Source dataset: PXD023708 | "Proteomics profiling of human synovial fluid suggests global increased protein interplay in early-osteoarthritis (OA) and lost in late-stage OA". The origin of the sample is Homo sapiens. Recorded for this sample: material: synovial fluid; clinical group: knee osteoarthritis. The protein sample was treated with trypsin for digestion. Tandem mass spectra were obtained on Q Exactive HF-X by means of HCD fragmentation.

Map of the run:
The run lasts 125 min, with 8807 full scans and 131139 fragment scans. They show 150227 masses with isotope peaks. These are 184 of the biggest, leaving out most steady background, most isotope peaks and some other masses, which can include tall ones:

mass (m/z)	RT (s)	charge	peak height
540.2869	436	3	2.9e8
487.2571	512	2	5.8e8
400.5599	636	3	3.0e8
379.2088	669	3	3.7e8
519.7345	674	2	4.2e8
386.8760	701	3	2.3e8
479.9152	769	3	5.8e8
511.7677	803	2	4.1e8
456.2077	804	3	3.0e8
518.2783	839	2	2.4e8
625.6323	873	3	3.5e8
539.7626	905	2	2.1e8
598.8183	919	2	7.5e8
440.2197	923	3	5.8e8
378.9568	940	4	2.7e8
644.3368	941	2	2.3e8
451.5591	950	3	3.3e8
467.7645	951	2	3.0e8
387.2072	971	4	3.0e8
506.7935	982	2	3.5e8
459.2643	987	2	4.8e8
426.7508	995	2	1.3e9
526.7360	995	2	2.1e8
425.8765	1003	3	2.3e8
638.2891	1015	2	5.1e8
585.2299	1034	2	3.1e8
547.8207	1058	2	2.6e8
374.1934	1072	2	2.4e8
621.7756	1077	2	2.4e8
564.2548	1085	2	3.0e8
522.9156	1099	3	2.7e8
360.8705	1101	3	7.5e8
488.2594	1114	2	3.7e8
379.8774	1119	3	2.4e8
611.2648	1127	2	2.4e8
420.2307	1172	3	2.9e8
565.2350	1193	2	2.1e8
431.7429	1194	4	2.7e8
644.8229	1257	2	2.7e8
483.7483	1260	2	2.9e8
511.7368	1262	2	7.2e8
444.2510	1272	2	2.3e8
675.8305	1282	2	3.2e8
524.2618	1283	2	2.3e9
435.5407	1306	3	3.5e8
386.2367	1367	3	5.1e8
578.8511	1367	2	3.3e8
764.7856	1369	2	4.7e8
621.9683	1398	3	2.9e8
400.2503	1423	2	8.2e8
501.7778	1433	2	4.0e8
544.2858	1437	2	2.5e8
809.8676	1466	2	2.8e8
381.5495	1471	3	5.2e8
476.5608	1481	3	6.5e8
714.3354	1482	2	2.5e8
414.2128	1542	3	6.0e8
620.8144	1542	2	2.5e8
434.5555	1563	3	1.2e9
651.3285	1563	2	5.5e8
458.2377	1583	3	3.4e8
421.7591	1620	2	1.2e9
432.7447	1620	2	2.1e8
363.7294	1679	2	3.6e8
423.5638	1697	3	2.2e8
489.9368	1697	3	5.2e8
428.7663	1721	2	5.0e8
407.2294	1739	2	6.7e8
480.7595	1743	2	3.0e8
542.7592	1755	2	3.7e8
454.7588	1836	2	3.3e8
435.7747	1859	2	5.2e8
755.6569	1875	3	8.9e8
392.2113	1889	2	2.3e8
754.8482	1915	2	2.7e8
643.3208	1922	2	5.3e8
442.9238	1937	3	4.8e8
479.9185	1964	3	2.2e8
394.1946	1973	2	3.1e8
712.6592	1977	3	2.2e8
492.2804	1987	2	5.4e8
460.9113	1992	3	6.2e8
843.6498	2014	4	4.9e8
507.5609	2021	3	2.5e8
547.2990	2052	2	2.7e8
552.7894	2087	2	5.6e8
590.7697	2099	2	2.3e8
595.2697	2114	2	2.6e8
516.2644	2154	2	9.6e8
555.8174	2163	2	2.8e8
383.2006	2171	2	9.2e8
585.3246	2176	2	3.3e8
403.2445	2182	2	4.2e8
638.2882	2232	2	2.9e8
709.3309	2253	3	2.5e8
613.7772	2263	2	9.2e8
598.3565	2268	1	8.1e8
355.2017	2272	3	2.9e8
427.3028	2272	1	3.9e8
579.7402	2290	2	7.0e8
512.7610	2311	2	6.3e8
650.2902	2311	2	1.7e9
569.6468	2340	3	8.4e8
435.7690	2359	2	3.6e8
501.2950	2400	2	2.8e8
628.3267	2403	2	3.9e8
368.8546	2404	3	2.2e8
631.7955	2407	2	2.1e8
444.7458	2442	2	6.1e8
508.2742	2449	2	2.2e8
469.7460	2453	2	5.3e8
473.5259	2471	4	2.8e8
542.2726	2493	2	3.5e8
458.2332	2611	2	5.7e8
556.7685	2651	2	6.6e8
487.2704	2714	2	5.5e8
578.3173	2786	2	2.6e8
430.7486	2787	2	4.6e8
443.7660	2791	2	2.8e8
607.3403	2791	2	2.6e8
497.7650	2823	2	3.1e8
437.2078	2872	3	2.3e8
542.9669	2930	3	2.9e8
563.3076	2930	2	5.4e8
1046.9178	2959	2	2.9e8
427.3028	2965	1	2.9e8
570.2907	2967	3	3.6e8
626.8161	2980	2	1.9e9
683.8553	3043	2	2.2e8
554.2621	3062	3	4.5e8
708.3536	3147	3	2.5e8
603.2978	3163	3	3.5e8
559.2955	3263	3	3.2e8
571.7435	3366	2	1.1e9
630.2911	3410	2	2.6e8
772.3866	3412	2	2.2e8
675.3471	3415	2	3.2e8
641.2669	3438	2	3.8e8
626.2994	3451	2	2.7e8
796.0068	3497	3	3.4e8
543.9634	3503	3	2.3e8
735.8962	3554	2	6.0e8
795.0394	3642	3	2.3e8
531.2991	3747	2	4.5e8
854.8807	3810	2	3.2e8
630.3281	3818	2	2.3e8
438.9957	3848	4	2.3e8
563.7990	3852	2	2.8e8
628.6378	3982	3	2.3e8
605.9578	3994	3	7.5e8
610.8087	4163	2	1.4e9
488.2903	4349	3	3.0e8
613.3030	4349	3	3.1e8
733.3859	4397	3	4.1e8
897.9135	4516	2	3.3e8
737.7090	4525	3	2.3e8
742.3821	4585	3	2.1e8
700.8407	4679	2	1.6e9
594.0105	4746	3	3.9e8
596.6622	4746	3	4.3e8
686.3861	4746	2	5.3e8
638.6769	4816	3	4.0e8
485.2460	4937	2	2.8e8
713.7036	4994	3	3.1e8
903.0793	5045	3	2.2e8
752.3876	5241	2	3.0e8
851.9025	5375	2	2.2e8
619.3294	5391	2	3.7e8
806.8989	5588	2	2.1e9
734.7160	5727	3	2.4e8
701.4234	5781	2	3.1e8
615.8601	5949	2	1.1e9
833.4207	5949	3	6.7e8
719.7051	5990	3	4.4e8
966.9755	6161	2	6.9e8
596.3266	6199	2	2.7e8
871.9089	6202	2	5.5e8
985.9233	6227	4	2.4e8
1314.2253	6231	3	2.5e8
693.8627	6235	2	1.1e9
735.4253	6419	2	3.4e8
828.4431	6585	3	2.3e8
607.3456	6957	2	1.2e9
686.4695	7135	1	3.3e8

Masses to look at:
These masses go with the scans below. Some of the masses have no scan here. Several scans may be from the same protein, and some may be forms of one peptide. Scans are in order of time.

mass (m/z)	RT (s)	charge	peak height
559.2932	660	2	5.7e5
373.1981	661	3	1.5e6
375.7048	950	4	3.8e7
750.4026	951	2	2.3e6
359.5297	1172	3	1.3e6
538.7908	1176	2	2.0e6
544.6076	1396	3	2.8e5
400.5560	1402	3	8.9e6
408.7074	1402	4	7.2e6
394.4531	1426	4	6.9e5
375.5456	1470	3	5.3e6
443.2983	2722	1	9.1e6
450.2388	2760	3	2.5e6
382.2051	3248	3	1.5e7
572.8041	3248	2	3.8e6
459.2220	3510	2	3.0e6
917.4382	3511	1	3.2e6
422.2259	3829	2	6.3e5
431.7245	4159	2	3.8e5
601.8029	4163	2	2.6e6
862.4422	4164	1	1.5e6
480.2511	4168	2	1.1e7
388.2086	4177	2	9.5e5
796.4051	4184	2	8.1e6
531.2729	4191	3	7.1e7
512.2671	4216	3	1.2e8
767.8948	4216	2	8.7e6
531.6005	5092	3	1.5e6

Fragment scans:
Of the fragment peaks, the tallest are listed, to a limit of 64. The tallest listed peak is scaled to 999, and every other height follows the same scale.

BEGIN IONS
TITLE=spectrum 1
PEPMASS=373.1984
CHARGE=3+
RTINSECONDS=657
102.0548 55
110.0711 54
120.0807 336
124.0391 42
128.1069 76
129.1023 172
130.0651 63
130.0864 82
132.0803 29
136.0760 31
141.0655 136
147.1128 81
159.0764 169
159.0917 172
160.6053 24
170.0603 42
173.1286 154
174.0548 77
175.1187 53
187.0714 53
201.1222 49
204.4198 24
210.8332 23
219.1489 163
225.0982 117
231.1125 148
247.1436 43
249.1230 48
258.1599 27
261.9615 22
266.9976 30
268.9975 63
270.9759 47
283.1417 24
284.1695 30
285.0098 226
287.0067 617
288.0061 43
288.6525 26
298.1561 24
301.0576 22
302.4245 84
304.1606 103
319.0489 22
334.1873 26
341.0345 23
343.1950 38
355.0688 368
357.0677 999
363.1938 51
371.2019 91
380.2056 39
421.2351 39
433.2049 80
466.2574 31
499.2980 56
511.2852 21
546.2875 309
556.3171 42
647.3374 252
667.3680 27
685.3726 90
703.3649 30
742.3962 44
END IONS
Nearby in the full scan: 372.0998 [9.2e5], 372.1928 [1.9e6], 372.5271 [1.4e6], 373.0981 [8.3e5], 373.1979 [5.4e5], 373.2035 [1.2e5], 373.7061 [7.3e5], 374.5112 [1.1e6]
Assignment: GEFVWKSHK
Probability: 0.99
Matched peaks: 147.11 (y1) | 284.17 (y2) | 371.20 (y3) | 499.30 (y4) | 685.37 (y5) | 343.20 (y5++) | 466.26 (y7++) | 187.07 (b2) | 433.20 (b4) | 129.10 (y1-H2O) | 130.09 (y1-NH3) | 667.37 (y5-H2O) | 334.19 (y5-H2O++) | 159.08 (a2) | 102.05 (imm E) | 110.07 (imm H) | 120.08 (imm F) | 159.09 (imm W)

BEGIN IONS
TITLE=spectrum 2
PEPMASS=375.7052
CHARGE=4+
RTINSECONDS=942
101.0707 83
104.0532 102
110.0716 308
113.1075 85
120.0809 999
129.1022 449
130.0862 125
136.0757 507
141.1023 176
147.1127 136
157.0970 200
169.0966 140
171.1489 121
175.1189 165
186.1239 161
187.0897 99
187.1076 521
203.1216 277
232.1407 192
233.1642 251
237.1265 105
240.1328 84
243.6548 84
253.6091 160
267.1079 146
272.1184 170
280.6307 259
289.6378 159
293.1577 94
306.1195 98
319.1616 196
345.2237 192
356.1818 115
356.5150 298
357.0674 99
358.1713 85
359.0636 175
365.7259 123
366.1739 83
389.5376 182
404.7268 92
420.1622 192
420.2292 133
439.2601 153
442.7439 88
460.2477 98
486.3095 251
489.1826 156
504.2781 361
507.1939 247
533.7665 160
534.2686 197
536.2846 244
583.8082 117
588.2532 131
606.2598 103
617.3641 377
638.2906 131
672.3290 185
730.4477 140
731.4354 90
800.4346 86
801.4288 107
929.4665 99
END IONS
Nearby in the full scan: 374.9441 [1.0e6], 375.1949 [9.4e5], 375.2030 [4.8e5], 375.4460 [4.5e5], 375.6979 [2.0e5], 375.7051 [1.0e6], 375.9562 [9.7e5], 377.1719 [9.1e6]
Assignment: QGHNSVFLIK[+57.0215]GDK
Probability: 0.65
Not ruled out: QGHNSVFLIKGD[+57.0215]K 0.10
Matched peaks, assuming the first: 147.11 (y1) | 319.16 (y3) | 504.28 (y4) | 617.36 (y5) | 730.45 (y6) | 365.73 (y6++) | 439.26 (y7++) | 129.10 (y1-H2O) | 130.09 (y1-NH3) | 306.12 (b3-NH3) | 420.16 (b4-NH3) | 507.19 (b5-NH3) | 253.61 (b5-H2O++) | 606.26 (b6-NH3) | 101.07 (a1) | 358.17 (internal-K[+57.0215]GD) | 110.07 (imm H) | 120.08 (imm F)

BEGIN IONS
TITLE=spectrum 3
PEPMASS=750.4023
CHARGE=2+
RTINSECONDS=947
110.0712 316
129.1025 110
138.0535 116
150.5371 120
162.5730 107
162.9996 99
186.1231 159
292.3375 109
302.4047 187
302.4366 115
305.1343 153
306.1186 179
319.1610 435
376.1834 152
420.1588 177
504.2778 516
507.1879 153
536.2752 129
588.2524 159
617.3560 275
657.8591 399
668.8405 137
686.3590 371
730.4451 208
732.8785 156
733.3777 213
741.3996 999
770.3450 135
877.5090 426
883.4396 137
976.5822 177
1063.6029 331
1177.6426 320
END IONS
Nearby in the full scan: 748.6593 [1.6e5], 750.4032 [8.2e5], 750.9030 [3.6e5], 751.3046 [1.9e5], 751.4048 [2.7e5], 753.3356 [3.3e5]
Assignment: QGHNSVFLIK[+57.0215]GDK
Probability: 0.70
Matched peaks: 319.16 (y3) | 504.28 (y4) | 617.36 (y5) | 730.45 (y6) | 877.51 (y7) | 976.58 (y8) | 1063.60 (y9) | 1177.64 (y10) | 657.86 (y11++) | 686.36 (y12++) | 770.35 (b7) | 883.44 (b8) | 129.10 (y1-H2O) | 305.13 (b3-H2O) | 306.12 (b3-NH3) | 420.16 (b4-NH3) | 507.19 (b5-NH3) | 668.84 (b12-NH3++) | 741.40 (prec-H2O++) | 110.07 (imm H)

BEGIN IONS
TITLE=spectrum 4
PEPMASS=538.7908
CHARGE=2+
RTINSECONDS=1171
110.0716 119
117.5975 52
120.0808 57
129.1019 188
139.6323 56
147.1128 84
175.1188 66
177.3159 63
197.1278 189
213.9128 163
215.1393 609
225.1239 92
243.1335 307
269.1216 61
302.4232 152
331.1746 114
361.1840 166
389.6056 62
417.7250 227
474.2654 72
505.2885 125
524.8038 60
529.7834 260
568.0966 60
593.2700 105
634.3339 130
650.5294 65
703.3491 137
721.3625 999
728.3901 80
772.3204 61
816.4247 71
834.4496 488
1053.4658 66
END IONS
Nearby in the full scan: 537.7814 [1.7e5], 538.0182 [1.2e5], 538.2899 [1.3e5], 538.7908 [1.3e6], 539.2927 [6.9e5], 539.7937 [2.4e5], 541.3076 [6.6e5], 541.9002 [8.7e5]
Assignment: ELISERW[+15.9949]K
Probability: 0.90
Matched peaks: 147.11 (y1) | 505.29 (y3) | 634.33 (y4) | 721.36 (y5) | 361.18 (y5++) | 834.45 (y6) | 417.73 (y6++) | 474.27 (y7++) | 243.13 (b2) | 728.39 (b6) | 129.10 (y1-H2O) | 331.17 (y2-H2O) | 703.35 (y5-H2O) | 816.42 (y6-H2O) | 225.12 (b2-H2O) | 215.14 (a2) | 529.78 (prec-H2O++)

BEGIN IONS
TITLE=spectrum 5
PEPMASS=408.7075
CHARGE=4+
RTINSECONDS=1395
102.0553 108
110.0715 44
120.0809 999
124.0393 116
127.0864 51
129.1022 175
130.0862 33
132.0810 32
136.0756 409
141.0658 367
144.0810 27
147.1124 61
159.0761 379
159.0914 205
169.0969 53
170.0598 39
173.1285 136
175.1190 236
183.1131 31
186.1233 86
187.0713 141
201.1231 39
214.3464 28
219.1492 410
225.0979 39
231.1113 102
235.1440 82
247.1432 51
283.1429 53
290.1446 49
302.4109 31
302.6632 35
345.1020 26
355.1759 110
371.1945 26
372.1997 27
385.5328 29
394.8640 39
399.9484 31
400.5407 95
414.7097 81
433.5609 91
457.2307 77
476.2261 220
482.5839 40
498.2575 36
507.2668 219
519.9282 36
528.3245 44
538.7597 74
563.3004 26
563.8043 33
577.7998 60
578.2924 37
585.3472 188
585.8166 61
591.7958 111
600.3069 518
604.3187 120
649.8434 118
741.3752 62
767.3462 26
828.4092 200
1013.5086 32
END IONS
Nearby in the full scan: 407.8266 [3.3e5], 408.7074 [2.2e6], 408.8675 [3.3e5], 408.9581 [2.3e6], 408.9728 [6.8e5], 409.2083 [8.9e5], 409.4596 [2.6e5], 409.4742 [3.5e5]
Assignment: GEFVWK[+57.0215]SHKWDR
Probability: 0.90
Matched peaks: 175.12 (y1) | 290.14 (y2) | 476.23 (y3) | 604.32 (y4) | 302.66 (y4++) | 741.38 (y5) | 371.19 (y5++) | 828.41 (y6) | 414.71 (y6++) | 507.27 (y7++) | 600.31 (y8++) | 400.54 (y8+++) | 649.84 (y9++) | 433.56 (y9+++) | 482.58 (y10+++) | 187.07 (b2) | 498.26 (y7-H2O++) | 591.80 (y8-NH3++) | 159.08 (a2) | 219.15 (internal-FV-CO) | 225.10 (internal-SH) | 247.14 (internal-FV) | 372.20 (internal-WK[+57.0215]) | 102.06 (imm E) | 110.07 (imm H) | 120.08 (imm F) | 159.09 (imm W)

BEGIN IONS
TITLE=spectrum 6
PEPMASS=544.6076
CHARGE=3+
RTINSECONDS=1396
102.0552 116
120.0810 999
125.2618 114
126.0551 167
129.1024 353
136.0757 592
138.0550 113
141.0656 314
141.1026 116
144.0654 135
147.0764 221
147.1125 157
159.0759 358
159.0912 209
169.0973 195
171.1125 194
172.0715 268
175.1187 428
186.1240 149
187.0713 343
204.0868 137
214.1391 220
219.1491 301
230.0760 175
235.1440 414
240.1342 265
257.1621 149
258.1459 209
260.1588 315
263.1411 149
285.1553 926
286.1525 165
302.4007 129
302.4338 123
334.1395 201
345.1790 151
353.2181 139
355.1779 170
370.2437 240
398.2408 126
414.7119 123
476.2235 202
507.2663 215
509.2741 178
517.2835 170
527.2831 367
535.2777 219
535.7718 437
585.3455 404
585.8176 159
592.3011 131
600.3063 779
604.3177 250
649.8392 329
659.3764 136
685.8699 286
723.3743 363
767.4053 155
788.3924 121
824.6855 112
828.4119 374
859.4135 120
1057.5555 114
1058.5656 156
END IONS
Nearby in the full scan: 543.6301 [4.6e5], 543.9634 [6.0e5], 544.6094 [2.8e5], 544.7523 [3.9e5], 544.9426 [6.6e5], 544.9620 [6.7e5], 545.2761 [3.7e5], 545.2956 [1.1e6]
The same neutral mass as scan 5, at another charge and at about the same time. Recurring here: that scan's y1, y3, y4, y6, y6++, y7++, y8++ and y9++.
Assignment: GEFVWK[+57.0215]SHKWDR
Probability: 0.90
Matched peaks: 175.12 (y1) | 476.22 (y3) | 604.32 (y4) | 828.41 (y6) | 414.71 (y6++) | 507.27 (y7++) | 600.31 (y8++) | 649.84 (y9++) | 723.37 (y10++) | 187.07 (b2) | 334.14 (b3) | 159.08 (a2) | 102.06 (imm E) | 120.08 (imm F) | 159.09 (imm W)

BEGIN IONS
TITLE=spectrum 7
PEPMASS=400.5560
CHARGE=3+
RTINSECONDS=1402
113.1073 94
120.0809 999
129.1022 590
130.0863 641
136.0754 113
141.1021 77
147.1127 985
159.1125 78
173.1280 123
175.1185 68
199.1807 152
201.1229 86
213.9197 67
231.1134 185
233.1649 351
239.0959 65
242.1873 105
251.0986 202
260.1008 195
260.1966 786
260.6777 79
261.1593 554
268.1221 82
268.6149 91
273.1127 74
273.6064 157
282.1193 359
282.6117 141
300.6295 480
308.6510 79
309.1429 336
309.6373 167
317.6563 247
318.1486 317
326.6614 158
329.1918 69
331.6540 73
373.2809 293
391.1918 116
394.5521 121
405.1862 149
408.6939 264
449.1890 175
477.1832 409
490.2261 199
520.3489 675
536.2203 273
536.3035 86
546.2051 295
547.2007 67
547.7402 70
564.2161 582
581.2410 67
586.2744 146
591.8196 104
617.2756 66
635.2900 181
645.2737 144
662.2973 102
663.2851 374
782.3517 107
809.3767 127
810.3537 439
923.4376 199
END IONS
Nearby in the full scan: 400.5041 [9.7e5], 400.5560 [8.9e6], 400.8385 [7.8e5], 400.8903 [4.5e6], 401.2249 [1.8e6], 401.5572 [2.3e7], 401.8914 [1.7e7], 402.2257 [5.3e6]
Assignment: QGH[+57.0215]NSVFLIK
Probability: 0.70
Matched peaks: 147.11 (y1) | 260.20 (y2) | 373.28 (y3) | 520.35 (y4) | 260.68 (y4++) | 536.30 (y9++) | 581.24 (b5) | 129.10 (y1-H2O) | 130.09 (y1-NH3) | 242.19 (y2-H2O) | 477.18 (b4-NH3) | 239.10 (b4-NH3++) | 564.22 (b5-NH3) | 282.12 (b5-H2O++) | 282.61 (b5-NH3++) | 662.30 (b6-H2O) | 663.29 (b6-NH3) | 331.65 (b6-H2O++) | 810.35 (b7-NH3) | 405.19 (b7-H2O++) | 923.44 (b8-NH3) | 394.55 (prec-H2O+++) | 233.16 (internal-FL-CO) | 261.16 (internal-FL) | 120.08 (imm F)

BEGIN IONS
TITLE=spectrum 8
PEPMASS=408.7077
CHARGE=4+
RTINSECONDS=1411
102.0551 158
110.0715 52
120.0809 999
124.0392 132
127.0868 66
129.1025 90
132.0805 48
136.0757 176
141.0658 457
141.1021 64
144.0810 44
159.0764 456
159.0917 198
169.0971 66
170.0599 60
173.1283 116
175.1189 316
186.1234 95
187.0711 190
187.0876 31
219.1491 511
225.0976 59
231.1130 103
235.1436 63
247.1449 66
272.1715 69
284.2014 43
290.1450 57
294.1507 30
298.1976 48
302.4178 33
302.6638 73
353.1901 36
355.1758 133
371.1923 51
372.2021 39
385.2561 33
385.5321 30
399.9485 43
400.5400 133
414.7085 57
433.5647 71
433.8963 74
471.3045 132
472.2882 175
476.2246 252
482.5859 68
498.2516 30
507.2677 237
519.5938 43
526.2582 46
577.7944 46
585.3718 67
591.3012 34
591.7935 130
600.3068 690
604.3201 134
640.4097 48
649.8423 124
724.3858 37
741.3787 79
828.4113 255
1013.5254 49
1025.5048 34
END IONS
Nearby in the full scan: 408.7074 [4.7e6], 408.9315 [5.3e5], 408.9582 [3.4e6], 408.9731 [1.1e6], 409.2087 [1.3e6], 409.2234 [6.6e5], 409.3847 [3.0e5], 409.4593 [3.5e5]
The same neutral mass as scan 6, at another charge and at about the same time. Shared peaks include that scan's y1, y3, y4, y6, y6++, y7++, y8++ and y9++.
Assignment: GEFVWK[+57.0215]SHKWDR
Probability: 0.90
Matched peaks: 175.12 (y1) | 290.15 (y2) | 476.22 (y3) | 604.32 (y4) | 302.66 (y4++) | 741.38 (y5) | 371.19 (y5++) | 828.41 (y6) | 414.71 (y6++) | 1013.53 (y7) | 507.27 (y7++) | 600.31 (y8++) | 400.54 (y8+++) | 649.84 (y9++) | 433.56 (y9+++) | 482.59 (y10+++) | 187.07 (b2) | 294.15 (y4-NH3++) | 591.30 (y8-H2O++) | 591.79 (y8-NH3++) | 159.08 (a2) | 219.15 (internal-FV-CO) | 225.10 (internal-SH) | 247.14 (internal-FV) | 353.19 (internal-SHK) | 372.20 (internal-WK[+57.0215]) | 102.06 (imm E) | 110.07 (imm H) | 120.08 (imm F) | 159.09 (imm W) | 433.90 (y9+++ isotope)

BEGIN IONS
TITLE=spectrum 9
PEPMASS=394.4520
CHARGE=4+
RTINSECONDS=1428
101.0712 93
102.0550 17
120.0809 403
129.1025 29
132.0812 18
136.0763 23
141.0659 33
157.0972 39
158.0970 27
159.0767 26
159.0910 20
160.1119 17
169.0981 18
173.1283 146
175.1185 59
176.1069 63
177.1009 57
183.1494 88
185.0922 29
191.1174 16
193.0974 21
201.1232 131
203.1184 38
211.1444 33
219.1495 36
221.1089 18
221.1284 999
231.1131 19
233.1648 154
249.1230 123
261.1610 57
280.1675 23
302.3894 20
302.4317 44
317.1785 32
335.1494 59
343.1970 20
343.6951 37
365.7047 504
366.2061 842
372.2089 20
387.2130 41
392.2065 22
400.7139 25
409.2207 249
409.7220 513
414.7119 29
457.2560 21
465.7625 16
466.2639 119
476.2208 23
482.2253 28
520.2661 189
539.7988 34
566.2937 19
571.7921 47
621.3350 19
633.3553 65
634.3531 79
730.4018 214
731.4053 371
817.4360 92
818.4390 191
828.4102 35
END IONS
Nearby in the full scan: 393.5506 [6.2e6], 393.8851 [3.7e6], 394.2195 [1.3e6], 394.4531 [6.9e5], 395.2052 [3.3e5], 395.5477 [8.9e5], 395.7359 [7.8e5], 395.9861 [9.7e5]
Against scan 5, this peptide measures about 57.02 Da lighter. Recurring here: scan 5's y1, y3, y6 and y6++. Shifted by that mass, divided by the ion's charge: scan 5's y8++ to 571.79, y9++ to 621.34.
Assignment: GEFVWKSHKWDR
Probability: 0.90
Matched peaks: 175.12 (y1) | 476.22 (y3) | 828.41 (y6) | 414.71 (y6++) | 571.79 (y8++) | 621.34 (y9++) | 159.08 (a2) | 102.06 (imm E) | 120.08 (imm F) | 159.09 (imm W)

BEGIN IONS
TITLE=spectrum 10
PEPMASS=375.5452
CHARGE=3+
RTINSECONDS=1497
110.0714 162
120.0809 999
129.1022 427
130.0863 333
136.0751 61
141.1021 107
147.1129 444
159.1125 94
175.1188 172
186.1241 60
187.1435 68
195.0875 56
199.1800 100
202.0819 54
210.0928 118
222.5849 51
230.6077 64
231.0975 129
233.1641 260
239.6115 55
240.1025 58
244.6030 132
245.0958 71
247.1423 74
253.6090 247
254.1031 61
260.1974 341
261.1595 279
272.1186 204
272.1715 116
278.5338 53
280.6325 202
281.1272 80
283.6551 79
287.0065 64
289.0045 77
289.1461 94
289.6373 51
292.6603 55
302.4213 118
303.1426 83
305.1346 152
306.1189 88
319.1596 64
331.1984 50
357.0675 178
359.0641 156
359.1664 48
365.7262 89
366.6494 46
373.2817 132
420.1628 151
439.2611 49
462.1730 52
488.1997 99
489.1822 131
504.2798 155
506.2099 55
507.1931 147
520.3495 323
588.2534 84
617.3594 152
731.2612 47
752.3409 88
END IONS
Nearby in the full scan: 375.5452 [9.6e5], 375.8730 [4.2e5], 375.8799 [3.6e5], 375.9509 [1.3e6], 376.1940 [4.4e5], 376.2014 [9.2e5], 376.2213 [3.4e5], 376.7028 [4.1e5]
Assignment: QGHNS[-18.0106]VFLIK
Probability: 0.90
Matched peaks: 147.11 (y1) | 260.20 (y2) | 373.28 (y3) | 187.14 (y3++) | 520.35 (y4) | 506.21 (b5) | 253.61 (b5++) | 303.14 (b6++) | 752.34 (b7) | 129.10 (y1-H2O) | 130.09 (y1-NH3) | 305.13 (b3-H2O) | 306.12 (b3-NH3) | 420.16 (b4-NH3) | 210.09 (b4-H2O++) | 488.20 (b5-H2O) | 489.18 (b5-NH3) | 244.60 (b5-H2O++) | 245.10 (b5-NH3++) | 588.25 (b6-NH3) | 195.09 (internal-GH) | 233.16 (internal-FL-CO) | 247.14 (internal-VF) | 261.16 (internal-FL) | 110.07 (imm H) | 120.08 (imm F)

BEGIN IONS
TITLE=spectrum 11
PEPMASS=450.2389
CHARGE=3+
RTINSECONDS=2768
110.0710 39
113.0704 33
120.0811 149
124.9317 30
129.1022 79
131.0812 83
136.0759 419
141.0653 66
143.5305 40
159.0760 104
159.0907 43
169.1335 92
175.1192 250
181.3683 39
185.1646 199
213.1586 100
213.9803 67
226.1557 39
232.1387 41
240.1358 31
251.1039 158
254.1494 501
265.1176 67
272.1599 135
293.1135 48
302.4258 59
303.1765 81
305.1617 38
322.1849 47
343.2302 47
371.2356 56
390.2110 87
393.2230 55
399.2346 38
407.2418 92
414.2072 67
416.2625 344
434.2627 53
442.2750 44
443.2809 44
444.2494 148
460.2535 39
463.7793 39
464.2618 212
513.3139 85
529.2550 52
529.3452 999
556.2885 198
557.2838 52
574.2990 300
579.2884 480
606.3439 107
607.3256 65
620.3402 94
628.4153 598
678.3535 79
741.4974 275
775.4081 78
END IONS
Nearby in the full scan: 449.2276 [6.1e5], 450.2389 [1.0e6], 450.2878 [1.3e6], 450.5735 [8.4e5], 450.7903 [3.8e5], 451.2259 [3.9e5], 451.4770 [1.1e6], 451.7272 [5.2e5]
Assignment: KNFPSPVDAAFR
Probability: 0.99
Matched peaks: 175.12 (y1) | 322.18 (y2) | 393.22 (y3) | 464.26 (y4) | 579.29 (y5) | 678.35 (y6) | 775.41 (y7) | 390.21 (b3) | 574.30 (b5) | 305.16 (y2-NH3) | 113.07 (b2-H2O++) | 556.29 (b5-H2O) | 120.08 (imm F)

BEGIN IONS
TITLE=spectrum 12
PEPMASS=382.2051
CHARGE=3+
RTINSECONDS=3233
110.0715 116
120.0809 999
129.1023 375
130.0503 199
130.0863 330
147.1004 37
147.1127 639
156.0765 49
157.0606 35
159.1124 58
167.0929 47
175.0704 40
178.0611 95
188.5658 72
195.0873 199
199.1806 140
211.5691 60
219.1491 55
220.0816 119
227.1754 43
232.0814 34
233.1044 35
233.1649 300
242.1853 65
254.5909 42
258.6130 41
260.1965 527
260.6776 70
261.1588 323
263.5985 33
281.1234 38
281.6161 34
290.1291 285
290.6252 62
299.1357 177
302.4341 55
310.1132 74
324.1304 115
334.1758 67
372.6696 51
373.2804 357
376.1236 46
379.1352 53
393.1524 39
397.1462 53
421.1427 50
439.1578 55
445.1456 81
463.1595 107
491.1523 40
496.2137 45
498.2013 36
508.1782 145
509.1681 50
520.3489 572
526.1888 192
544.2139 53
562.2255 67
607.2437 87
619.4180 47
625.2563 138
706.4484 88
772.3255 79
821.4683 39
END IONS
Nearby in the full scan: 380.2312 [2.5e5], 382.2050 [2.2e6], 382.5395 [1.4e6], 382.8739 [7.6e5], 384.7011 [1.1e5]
Relative to scan 10, this peptide measures about 19.98 Da heavier. Shared peaks include that scan's y1, y2, y3 and y4. Moved by the same mass, divided by the ion's charge: that scan's b5 to 526.19, b5++ to 263.60, b7 to 772.33.
Assignment: Q[+0.9840]GHN[+0.9840]SVFLIK
Probability: 0.98
Matched peaks: 147.11 (y1) | 260.20 (y2) | 373.28 (y3) | 520.35 (y4) | 260.68 (y4++) | 619.42 (y5) | 706.45 (y6) | 821.47 (y7) | 324.13 (b3) | 439.16 (b4) | 220.08 (b4++) | 526.19 (b5) | 263.60 (b5++) | 625.26 (b6) | 772.33 (b7) | 129.10 (y1-H2O) | 130.09 (y1-NH3) | 242.19 (y2-H2O) | 421.14 (b4-H2O) | 211.57 (b4-NH3++) | 508.18 (b5-H2O) | 254.59 (b5-H2O++) | 607.24 (b6-H2O) | 167.09 (internal-GH-CO) | 195.09 (internal-GH) | 199.18 (internal-LI-CO) | 227.18 (internal-LI) | 233.16 (internal-FL-CO) | 261.16 (internal-FL) | 310.11 (internal-GHN[+0.9840]) | 334.18 (internal-SVF) | 397.15 (internal-GHN[+0.9840]S) | 110.07 (imm H) | 120.08 (imm F)

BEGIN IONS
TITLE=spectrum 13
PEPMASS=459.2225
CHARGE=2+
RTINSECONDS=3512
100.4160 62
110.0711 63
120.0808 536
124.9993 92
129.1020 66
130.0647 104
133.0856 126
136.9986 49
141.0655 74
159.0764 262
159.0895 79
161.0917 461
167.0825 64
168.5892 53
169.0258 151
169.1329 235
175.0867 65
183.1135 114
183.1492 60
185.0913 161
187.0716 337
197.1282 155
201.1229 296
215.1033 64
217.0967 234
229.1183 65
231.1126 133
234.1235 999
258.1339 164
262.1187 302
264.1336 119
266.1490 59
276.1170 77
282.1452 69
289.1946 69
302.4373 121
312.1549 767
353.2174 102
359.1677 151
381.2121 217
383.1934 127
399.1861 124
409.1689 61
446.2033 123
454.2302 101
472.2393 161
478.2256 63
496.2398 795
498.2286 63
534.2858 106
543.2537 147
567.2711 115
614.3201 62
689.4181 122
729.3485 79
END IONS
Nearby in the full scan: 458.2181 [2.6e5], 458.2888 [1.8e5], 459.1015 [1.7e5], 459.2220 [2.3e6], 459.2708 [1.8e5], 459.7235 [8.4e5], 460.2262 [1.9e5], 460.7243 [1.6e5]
Assignment: NFPSPVDAA
Probability: 0.99
Matched peaks: 161.09 (y2) | 276.12 (y3) | 472.24 (y5) | 262.12 (b2) | 359.17 (b3) | 446.20 (b4) | 543.25 (b5) | 454.23 (y5-H2O) | 234.12 (a2) | 264.13 (internal-PSP-H2O) | 282.15 (internal-PSP) | 312.15 (internal-PVD) | 381.21 (internal-PSPV) | 383.19 (internal-PVDA) | 399.19 (internal-SPVD) | 496.24 (internal-PSPVD) | 120.08 (imm F)

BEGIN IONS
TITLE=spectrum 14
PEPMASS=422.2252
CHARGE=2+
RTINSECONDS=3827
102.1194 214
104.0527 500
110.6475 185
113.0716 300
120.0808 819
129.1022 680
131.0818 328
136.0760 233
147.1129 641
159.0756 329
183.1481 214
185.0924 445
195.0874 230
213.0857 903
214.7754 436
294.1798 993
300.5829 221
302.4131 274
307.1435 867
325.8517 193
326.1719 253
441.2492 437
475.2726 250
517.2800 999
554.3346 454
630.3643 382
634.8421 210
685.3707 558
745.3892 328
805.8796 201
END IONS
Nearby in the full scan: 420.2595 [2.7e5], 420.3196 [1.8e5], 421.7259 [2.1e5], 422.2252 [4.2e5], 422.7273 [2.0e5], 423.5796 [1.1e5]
Assignment: GTMLFFK
Probability: 0.99
Matched peaks: 147.11 (y1) | 294.18 (y2) | 441.25 (y3) | 554.33 (y4) | 685.37 (y5) | 159.08 (b2) | 129.10 (y1-H2O) | 131.08 (a2) | 104.05 (imm M) | 120.08 (imm F)

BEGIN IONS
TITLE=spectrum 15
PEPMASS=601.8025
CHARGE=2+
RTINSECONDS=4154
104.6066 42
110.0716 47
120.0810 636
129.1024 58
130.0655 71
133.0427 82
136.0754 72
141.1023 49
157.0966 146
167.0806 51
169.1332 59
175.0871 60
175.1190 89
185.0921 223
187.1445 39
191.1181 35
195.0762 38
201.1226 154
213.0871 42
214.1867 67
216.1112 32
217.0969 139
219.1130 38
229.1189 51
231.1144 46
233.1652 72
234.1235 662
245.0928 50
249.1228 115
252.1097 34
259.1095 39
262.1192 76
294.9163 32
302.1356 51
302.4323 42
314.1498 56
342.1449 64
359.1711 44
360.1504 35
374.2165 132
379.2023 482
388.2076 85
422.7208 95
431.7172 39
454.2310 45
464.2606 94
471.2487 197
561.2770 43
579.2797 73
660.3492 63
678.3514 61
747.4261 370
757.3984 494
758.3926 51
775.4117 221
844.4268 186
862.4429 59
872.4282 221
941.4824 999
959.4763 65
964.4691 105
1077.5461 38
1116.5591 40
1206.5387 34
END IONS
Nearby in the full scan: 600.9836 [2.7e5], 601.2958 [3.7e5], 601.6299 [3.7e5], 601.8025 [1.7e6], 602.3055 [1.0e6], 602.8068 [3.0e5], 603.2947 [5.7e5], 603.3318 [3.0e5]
Assignment: no reliable match

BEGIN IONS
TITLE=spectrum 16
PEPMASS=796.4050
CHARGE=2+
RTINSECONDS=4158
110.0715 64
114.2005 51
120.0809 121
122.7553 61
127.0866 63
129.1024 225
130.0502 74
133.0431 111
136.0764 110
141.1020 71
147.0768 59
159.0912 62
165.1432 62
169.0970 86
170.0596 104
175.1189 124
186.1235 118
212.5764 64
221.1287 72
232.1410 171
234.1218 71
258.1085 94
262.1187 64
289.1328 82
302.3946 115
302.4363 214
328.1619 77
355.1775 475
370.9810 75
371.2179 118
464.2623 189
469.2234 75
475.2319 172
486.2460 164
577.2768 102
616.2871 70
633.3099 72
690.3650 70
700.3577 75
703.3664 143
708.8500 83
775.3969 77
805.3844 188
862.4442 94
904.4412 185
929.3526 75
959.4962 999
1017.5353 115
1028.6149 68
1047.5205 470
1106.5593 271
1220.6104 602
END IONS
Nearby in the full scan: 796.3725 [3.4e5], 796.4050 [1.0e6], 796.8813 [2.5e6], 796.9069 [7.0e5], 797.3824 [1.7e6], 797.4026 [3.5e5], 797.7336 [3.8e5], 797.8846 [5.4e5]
Compared with scan 11, this peptide measures about 243.10 Da heavier. Recurring here: scan 11's y1 and y4. Moved by the same mass: that scan's b3 to 633.31 (b4 here).
Assignment: WK[+57.0215]NFPSPVDAAFR
Probability: 0.90
Matched peaks: 175.12 (y1) | 464.26 (y4) | 862.44 (y8) | 959.50 (y9) | 1106.56 (y10) | 1220.61 (y11) | 703.37 (y12++) | 486.25 (b3) | 633.31 (b4) | 355.18 (b2-NH3) | 469.22 (b3-NH3) | 616.29 (b4-NH3) | 234.12 (internal-NF-CO) | 258.11 (internal-DAA) | 262.12 (internal-NF) | 120.08 (imm F) | 159.09 (imm W)

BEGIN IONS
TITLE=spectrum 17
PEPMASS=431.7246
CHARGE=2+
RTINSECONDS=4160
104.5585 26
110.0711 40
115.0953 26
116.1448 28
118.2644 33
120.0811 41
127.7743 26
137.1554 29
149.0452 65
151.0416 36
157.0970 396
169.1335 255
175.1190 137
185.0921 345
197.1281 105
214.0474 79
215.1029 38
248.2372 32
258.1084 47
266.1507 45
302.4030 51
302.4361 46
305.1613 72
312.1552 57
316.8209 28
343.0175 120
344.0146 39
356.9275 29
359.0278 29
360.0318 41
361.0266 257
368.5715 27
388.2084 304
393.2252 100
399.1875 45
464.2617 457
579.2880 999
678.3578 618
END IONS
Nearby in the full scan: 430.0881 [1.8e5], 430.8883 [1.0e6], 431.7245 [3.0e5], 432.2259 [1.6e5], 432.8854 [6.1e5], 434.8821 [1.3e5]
Compared with scan 11, this peptide measures about 486.26 Da lighter. Recurring here: that scan's y1, y3, y4, y5 and y6.
Assignment: SPVDAAFR
Probability: 0.99
Matched peaks: 175.12 (y1) | 393.23 (y3) | 464.26 (y4) | 579.29 (y5) | 678.36 (y6) | 388.21 (y7++) | 185.09 (b2) | 399.19 (b4) | 305.16 (y2-NH3) | 266.15 (b3-H2O) | 157.10 (a2) | 169.13 (internal-PV-CO) | 197.13 (internal-PV) | 215.10 (internal-VD) | 258.11 (internal-DAA) | 312.16 (internal-PVD) | 120.08 (imm F)

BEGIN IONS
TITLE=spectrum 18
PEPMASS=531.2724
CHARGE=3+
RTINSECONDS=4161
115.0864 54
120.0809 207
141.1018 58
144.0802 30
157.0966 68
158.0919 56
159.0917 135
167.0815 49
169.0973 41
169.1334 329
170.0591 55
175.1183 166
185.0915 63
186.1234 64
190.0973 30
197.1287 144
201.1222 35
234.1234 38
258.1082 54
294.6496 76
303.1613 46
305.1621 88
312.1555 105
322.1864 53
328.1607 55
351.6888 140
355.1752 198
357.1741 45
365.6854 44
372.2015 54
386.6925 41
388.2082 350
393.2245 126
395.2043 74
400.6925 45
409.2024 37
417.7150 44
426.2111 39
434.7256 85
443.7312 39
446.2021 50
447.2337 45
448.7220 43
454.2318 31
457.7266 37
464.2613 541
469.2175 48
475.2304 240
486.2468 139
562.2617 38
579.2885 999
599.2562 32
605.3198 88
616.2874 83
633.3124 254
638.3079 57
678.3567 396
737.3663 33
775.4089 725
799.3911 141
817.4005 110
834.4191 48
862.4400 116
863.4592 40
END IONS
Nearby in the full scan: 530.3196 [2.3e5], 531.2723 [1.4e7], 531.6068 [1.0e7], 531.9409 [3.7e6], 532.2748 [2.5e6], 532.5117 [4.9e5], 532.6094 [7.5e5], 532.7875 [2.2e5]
The same neutral mass as scan 16, in a different charge state and at about the same time. Shared peaks include scan 16's b3, b4, y1, y4 and y8.
Assignment: WK[+57.0215]NFPSPVDAAFR
Probability: 0.70
Matched peaks: 175.12 (y1) | 322.19 (y2) | 393.22 (y3) | 464.26 (y4) | 579.29 (y5) | 678.36 (y6) | 775.41 (y7) | 388.21 (y7++) | 862.44 (y8) | 372.20 (b2) | 486.25 (b3) | 633.31 (b4) | 365.69 (b5++) | 817.40 (b6) | 409.20 (b6++) | 457.73 (b7++) | 158.09 (y1-NH3) | 305.16 (y2-NH3) | 447.23 (y4-NH3) | 562.26 (y5-NH3) | 355.18 (b2-NH3) | 469.22 (b3-NH3) | 616.29 (b4-NH3) | 357.17 (b5-NH3++) | 799.39 (b6-H2O) | 400.69 (b6-NH3++) | 448.72 (b7-H2O++) | 605.32 (a4) | 157.10 (internal-PS-CO) | 167.08 (internal-PS-H2O) | 169.13 (internal-PV-CO) | 185.09 (internal-PS) | 197.13 (internal-PV) | 258.11 (internal-DAA) | 312.16 (internal-PVD) | 446.20 (internal-NFPS) | 454.23 (internal-PVDAA) | 120.08 (imm F) | 159.09 (imm W)

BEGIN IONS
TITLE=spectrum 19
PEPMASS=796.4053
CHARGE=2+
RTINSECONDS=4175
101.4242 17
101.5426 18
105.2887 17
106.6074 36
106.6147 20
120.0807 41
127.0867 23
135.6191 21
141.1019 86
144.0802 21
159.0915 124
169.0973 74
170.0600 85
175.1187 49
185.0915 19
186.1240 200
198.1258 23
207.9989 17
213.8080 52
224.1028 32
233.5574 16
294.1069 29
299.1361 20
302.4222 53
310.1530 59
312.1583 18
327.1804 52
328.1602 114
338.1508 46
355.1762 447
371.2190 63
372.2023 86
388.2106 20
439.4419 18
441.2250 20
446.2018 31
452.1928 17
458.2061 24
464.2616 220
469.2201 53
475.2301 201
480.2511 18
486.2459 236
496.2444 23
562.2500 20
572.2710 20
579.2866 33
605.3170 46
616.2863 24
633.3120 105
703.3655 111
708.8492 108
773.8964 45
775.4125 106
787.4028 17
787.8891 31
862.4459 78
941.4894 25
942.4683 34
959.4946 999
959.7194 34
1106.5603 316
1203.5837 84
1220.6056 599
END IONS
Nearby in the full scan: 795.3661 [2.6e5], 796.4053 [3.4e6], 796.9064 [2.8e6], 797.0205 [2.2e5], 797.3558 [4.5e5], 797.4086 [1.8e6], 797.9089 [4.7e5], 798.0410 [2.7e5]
Same precursor as scan 16 and at about the same time. The peaks in common include that scan's b4, y1, y4, y8, y9, y10, y11 and y12++.
Assignment: WK[+57.0215]NFPSPVDAAFR
Probability: 0.75
Matched peaks: 175.12 (y1) | 464.26 (y4) | 579.29 (y5) | 775.41 (y7) | 388.21 (y7++) | 862.45 (y8) | 959.49 (y9) | 480.25 (y9++) | 1106.56 (y10) | 1220.61 (y11) | 703.37 (y12++) | 372.20 (b2) | 486.25 (b3) | 633.31 (b4) | 941.49 (y9-H2O) | 942.47 (y9-NH3) | 1203.58 (y11-NH3) | 355.18 (b2-NH3) | 469.22 (b3-NH3) | 616.29 (b4-NH3) | 605.32 (a4) | 787.40 (prec-H2O++) | 787.89 (prec-NH3++) | 185.09 (internal-PS) | 446.20 (internal-NFPS) | 120.08 (imm F) | 159.09 (imm W)

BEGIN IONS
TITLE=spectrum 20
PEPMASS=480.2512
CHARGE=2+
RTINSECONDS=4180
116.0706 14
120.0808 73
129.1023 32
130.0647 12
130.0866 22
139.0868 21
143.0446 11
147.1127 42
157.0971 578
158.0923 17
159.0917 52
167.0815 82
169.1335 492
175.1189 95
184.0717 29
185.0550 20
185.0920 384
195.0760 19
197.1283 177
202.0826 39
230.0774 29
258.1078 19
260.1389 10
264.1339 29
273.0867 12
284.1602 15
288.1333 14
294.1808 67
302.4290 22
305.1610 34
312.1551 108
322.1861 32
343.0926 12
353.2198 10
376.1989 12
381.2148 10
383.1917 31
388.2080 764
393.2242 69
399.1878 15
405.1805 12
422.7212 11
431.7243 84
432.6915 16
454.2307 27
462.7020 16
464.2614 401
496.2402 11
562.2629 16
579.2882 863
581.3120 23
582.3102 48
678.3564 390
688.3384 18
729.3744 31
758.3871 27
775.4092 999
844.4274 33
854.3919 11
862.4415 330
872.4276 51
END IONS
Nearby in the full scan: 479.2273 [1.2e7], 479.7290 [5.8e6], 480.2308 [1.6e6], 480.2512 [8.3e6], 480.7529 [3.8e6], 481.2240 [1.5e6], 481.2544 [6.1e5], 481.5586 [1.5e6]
Against scan 17, this peptide measures about 97.05 Da heavier. Shared peaks include that scan's y1, y3, y4, y5, y6 and y7++. Moved by the same mass: scan 17's b4 to 496.24 (b5 here).
Assignment: PSPVDAAFR
Probability: 0.99
Matched peaks: 175.12 (y1) | 322.19 (y2) | 393.22 (y3) | 464.26 (y4) | 579.29 (y5) | 678.36 (y6) | 775.41 (y7) | 388.21 (y7++) | 862.44 (y8) | 431.72 (y8++) | 185.09 (b2) | 381.21 (b4) | 496.24 (b5) | 158.09 (y1-NH3) | 305.16 (y2-NH3) | 376.20 (y3-NH3) | 562.26 (y5-NH3) | 758.39 (y7-NH3) | 844.43 (y8-H2O) | 422.72 (y8-H2O++) | 167.08 (b2-H2O) | 264.13 (b3-H2O) | 157.10 (a2) | 353.22 (a4) | 169.13 (internal-PV-CO) | 197.13 (internal-PV) | 258.11 (internal-DAA) | 284.16 (internal-SPV) | 312.16 (internal-PVD) | 383.19 (internal-PVDA) | 399.19 (internal-SPVD) | 454.23 (internal-PVDAA) | 120.08 (imm F)

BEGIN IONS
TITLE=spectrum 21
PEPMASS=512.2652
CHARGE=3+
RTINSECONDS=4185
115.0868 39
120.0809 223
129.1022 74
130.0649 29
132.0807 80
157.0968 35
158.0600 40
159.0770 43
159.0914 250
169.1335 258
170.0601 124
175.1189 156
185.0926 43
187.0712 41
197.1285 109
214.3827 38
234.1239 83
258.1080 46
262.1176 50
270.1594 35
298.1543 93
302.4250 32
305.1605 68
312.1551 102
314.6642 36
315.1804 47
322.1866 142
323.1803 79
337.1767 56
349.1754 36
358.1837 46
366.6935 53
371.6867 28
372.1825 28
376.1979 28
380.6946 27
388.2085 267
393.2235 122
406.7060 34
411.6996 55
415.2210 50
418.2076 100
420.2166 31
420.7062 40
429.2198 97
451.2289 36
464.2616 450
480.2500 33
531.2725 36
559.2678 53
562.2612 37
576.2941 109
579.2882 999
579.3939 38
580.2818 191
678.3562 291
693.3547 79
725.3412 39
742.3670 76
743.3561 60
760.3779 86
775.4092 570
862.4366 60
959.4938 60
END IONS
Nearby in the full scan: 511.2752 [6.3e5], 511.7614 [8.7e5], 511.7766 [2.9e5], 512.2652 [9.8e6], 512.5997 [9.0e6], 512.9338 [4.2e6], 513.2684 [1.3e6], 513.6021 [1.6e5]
Compared with scan 16, this peptide measures about 57.02 Da lighter. The peaks in common include scan 16's y1, y4, y8 and y9. Shifted by that mass: that scan's b3 to 429.22, b4 to 576.29.
Assignment: WKNFPSPVDAAFR
Probability: 0.99
Matched peaks: 175.12 (y1) | 322.19 (y2) | 393.22 (y3) | 464.26 (y4) | 579.29 (y5) | 678.36 (y6) | 775.41 (y7) | 388.21 (y7++) | 862.44 (y8) | 959.49 (y9) | 480.25 (y9++) | 315.18 (b2) | 429.22 (b3) | 576.29 (b4) | 337.18 (b5++) | 760.38 (b6) | 380.69 (b6++) | 305.16 (y2-NH3) | 376.20 (y3-NH3) | 562.26 (y5-NH3) | 298.15 (b2-NH3) | 559.27 (b4-NH3) | 742.37 (b6-H2O) | 743.36 (b6-NH3) | 371.69 (b6-H2O++) | 372.18 (b6-NH3++) | 420.22 (b7-H2O++) | 420.71 (b7-NH3++) | 157.10 (internal-PS-CO) | 159.08 (internal-DA-CO) | 169.13 (internal-PV-CO) | 185.09 (internal-PS) | 187.07 (internal-DA) | 197.13 (internal-PV) | 234.12 (internal-NF-CO) | 258.11 (internal-DAA) | 262.12 (internal-NF) | 312.16 (internal-PVD) | 120.08 (imm F) | 159.09 (imm W)

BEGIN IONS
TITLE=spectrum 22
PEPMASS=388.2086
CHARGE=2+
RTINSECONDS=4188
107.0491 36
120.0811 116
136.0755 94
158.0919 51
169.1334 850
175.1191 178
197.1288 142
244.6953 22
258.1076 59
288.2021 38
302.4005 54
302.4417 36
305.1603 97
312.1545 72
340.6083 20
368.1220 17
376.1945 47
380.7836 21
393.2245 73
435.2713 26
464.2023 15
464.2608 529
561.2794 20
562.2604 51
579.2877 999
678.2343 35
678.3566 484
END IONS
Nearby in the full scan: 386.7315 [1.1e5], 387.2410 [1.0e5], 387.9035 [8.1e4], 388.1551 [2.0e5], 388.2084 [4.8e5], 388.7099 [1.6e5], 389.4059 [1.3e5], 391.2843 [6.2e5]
Against scan 17, this peptide measures about 87.03 Da lighter. Recurring here: scan 17's y1, y3, y4, y5 and y6. Shifted by that mass: scan 17's b4 to 312.15 (b3 here).
Assignment: PVDAAFR
Probability: 0.99
Matched peaks: 175.12 (y1) | 393.22 (y3) | 464.26 (y4) | 579.29 (y5) | 678.36 (y6) | 197.13 (b2) | 312.15 (b3) | 158.09 (y1-NH3) | 305.16 (y2-NH3) | 376.19 (y3-NH3) | 561.28 (y5-H2O) | 562.26 (y5-NH3) | 169.13 (a2) | 258.11 (internal-DAA) | 120.08 (imm F)

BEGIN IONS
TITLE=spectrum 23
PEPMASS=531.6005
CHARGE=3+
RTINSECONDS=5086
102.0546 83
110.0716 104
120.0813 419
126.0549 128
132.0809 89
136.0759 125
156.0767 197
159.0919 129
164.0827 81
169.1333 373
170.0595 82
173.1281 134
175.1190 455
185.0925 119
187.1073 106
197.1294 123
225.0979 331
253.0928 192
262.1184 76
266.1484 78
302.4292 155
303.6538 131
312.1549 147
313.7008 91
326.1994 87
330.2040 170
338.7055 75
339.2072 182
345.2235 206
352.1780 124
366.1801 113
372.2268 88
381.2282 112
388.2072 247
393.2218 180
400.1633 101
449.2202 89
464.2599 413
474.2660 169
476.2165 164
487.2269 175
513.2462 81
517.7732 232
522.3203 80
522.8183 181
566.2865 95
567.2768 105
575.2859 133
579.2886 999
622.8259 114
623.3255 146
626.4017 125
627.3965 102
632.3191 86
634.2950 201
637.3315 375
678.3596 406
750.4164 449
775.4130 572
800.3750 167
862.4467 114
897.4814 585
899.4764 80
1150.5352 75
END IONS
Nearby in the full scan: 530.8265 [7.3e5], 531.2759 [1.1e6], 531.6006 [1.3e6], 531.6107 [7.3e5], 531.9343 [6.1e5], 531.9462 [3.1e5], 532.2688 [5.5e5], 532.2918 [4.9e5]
Relative to scan 16, the neutral mass is about 0.98 Da heavier. Shared peaks include scan 16's y1, y4 and y8. Shifted by that mass: that scan's b3 to 487.23, b4 to 634.30.
Assignment: WK[+58.0055]NFPSPVDAAFR
Probability: 0.70
Matched peaks: 175.12 (y1) | 393.22 (y3) | 464.26 (y4) | 579.29 (y5) | 678.36 (y6) | 775.41 (y7) | 388.21 (y7++) | 862.45 (y8) | 487.23 (b3) | 634.30 (b4) | 366.18 (b5++) | 800.38 (b6-H2O) | 449.22 (b7-H2O++) | 312.15 (internal-PVD) | 567.28 (internal-PSPVDA) | 120.08 (imm F) | 159.09 (imm W)

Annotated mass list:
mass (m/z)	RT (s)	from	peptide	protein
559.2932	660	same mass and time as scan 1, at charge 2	GEFVWKSHK	HPX
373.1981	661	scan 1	GEFVWKSHK	HPX
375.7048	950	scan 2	QGHNSVFLIK[+57.0215]GDK (uncertain)	HPX, if the peptide is right
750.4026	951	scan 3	QGHNSVFLIK[+57.0215]GDK (uncertain)	HPX, if the peptide is right
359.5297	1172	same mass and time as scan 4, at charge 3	ELISERW[+15.9949]K	HPX
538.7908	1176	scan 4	ELISERW[+15.9949]K	HPX
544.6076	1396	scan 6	GEFVWK[+57.0215]SHKWDR	HPX
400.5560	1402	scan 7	QGH[+57.0215]NSVFLIK (uncertain)	HPX, if the peptide is right
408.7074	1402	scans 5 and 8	GEFVWK[+57.0215]SHKWDR	HPX
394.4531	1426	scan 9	GEFVWKSHKWDR	HPX
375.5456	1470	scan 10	QGHNS[-18.0106]VFLIK	HPX
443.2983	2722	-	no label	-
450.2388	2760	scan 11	KNFPSPVDAAFR	HPX
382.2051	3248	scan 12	Q[+0.9840]GHN[+0.9840]SVFLIK	HPX
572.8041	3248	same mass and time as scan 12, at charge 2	Q[+0.9840]GHN[+0.9840]SVFLIK	HPX
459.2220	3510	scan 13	NFPSPVDAA	HPX
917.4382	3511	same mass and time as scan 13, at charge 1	NFPSPVDAA	HPX
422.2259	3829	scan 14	GTMLFFK	HPX
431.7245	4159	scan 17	SPVDAAFR	HPX
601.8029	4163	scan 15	no label	-
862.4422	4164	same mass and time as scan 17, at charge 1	SPVDAAFR	HPX
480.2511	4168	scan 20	PSPVDAAFR	HPX
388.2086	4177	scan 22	PVDAAFR	HPX
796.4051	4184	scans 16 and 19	WK[+57.0215]NFPSPVDAAFR	HPX
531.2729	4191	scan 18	WK[+57.0215]NFPSPVDAAFR (uncertain)	HPX, if the peptide is right
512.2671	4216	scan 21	WKNFPSPVDAAFR	HPX
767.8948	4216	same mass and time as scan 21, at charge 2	WKNFPSPVDAAFR	HPX
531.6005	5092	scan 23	WK[+58.0055]NFPSPVDAAFR (uncertain)	HPX, if the peptide is right

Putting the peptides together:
- Scans 1, 4, 5, 6, 8, 9, 10, 11, 12, 13, 14, 16, 17, 20, 21 and 22: 11 peptides of Hemopexin (HPX, P02790). These scans cover residues 65-112 of its 462 residues. Scans 2, 3, 7, 18, 19 and 23 may belong here too.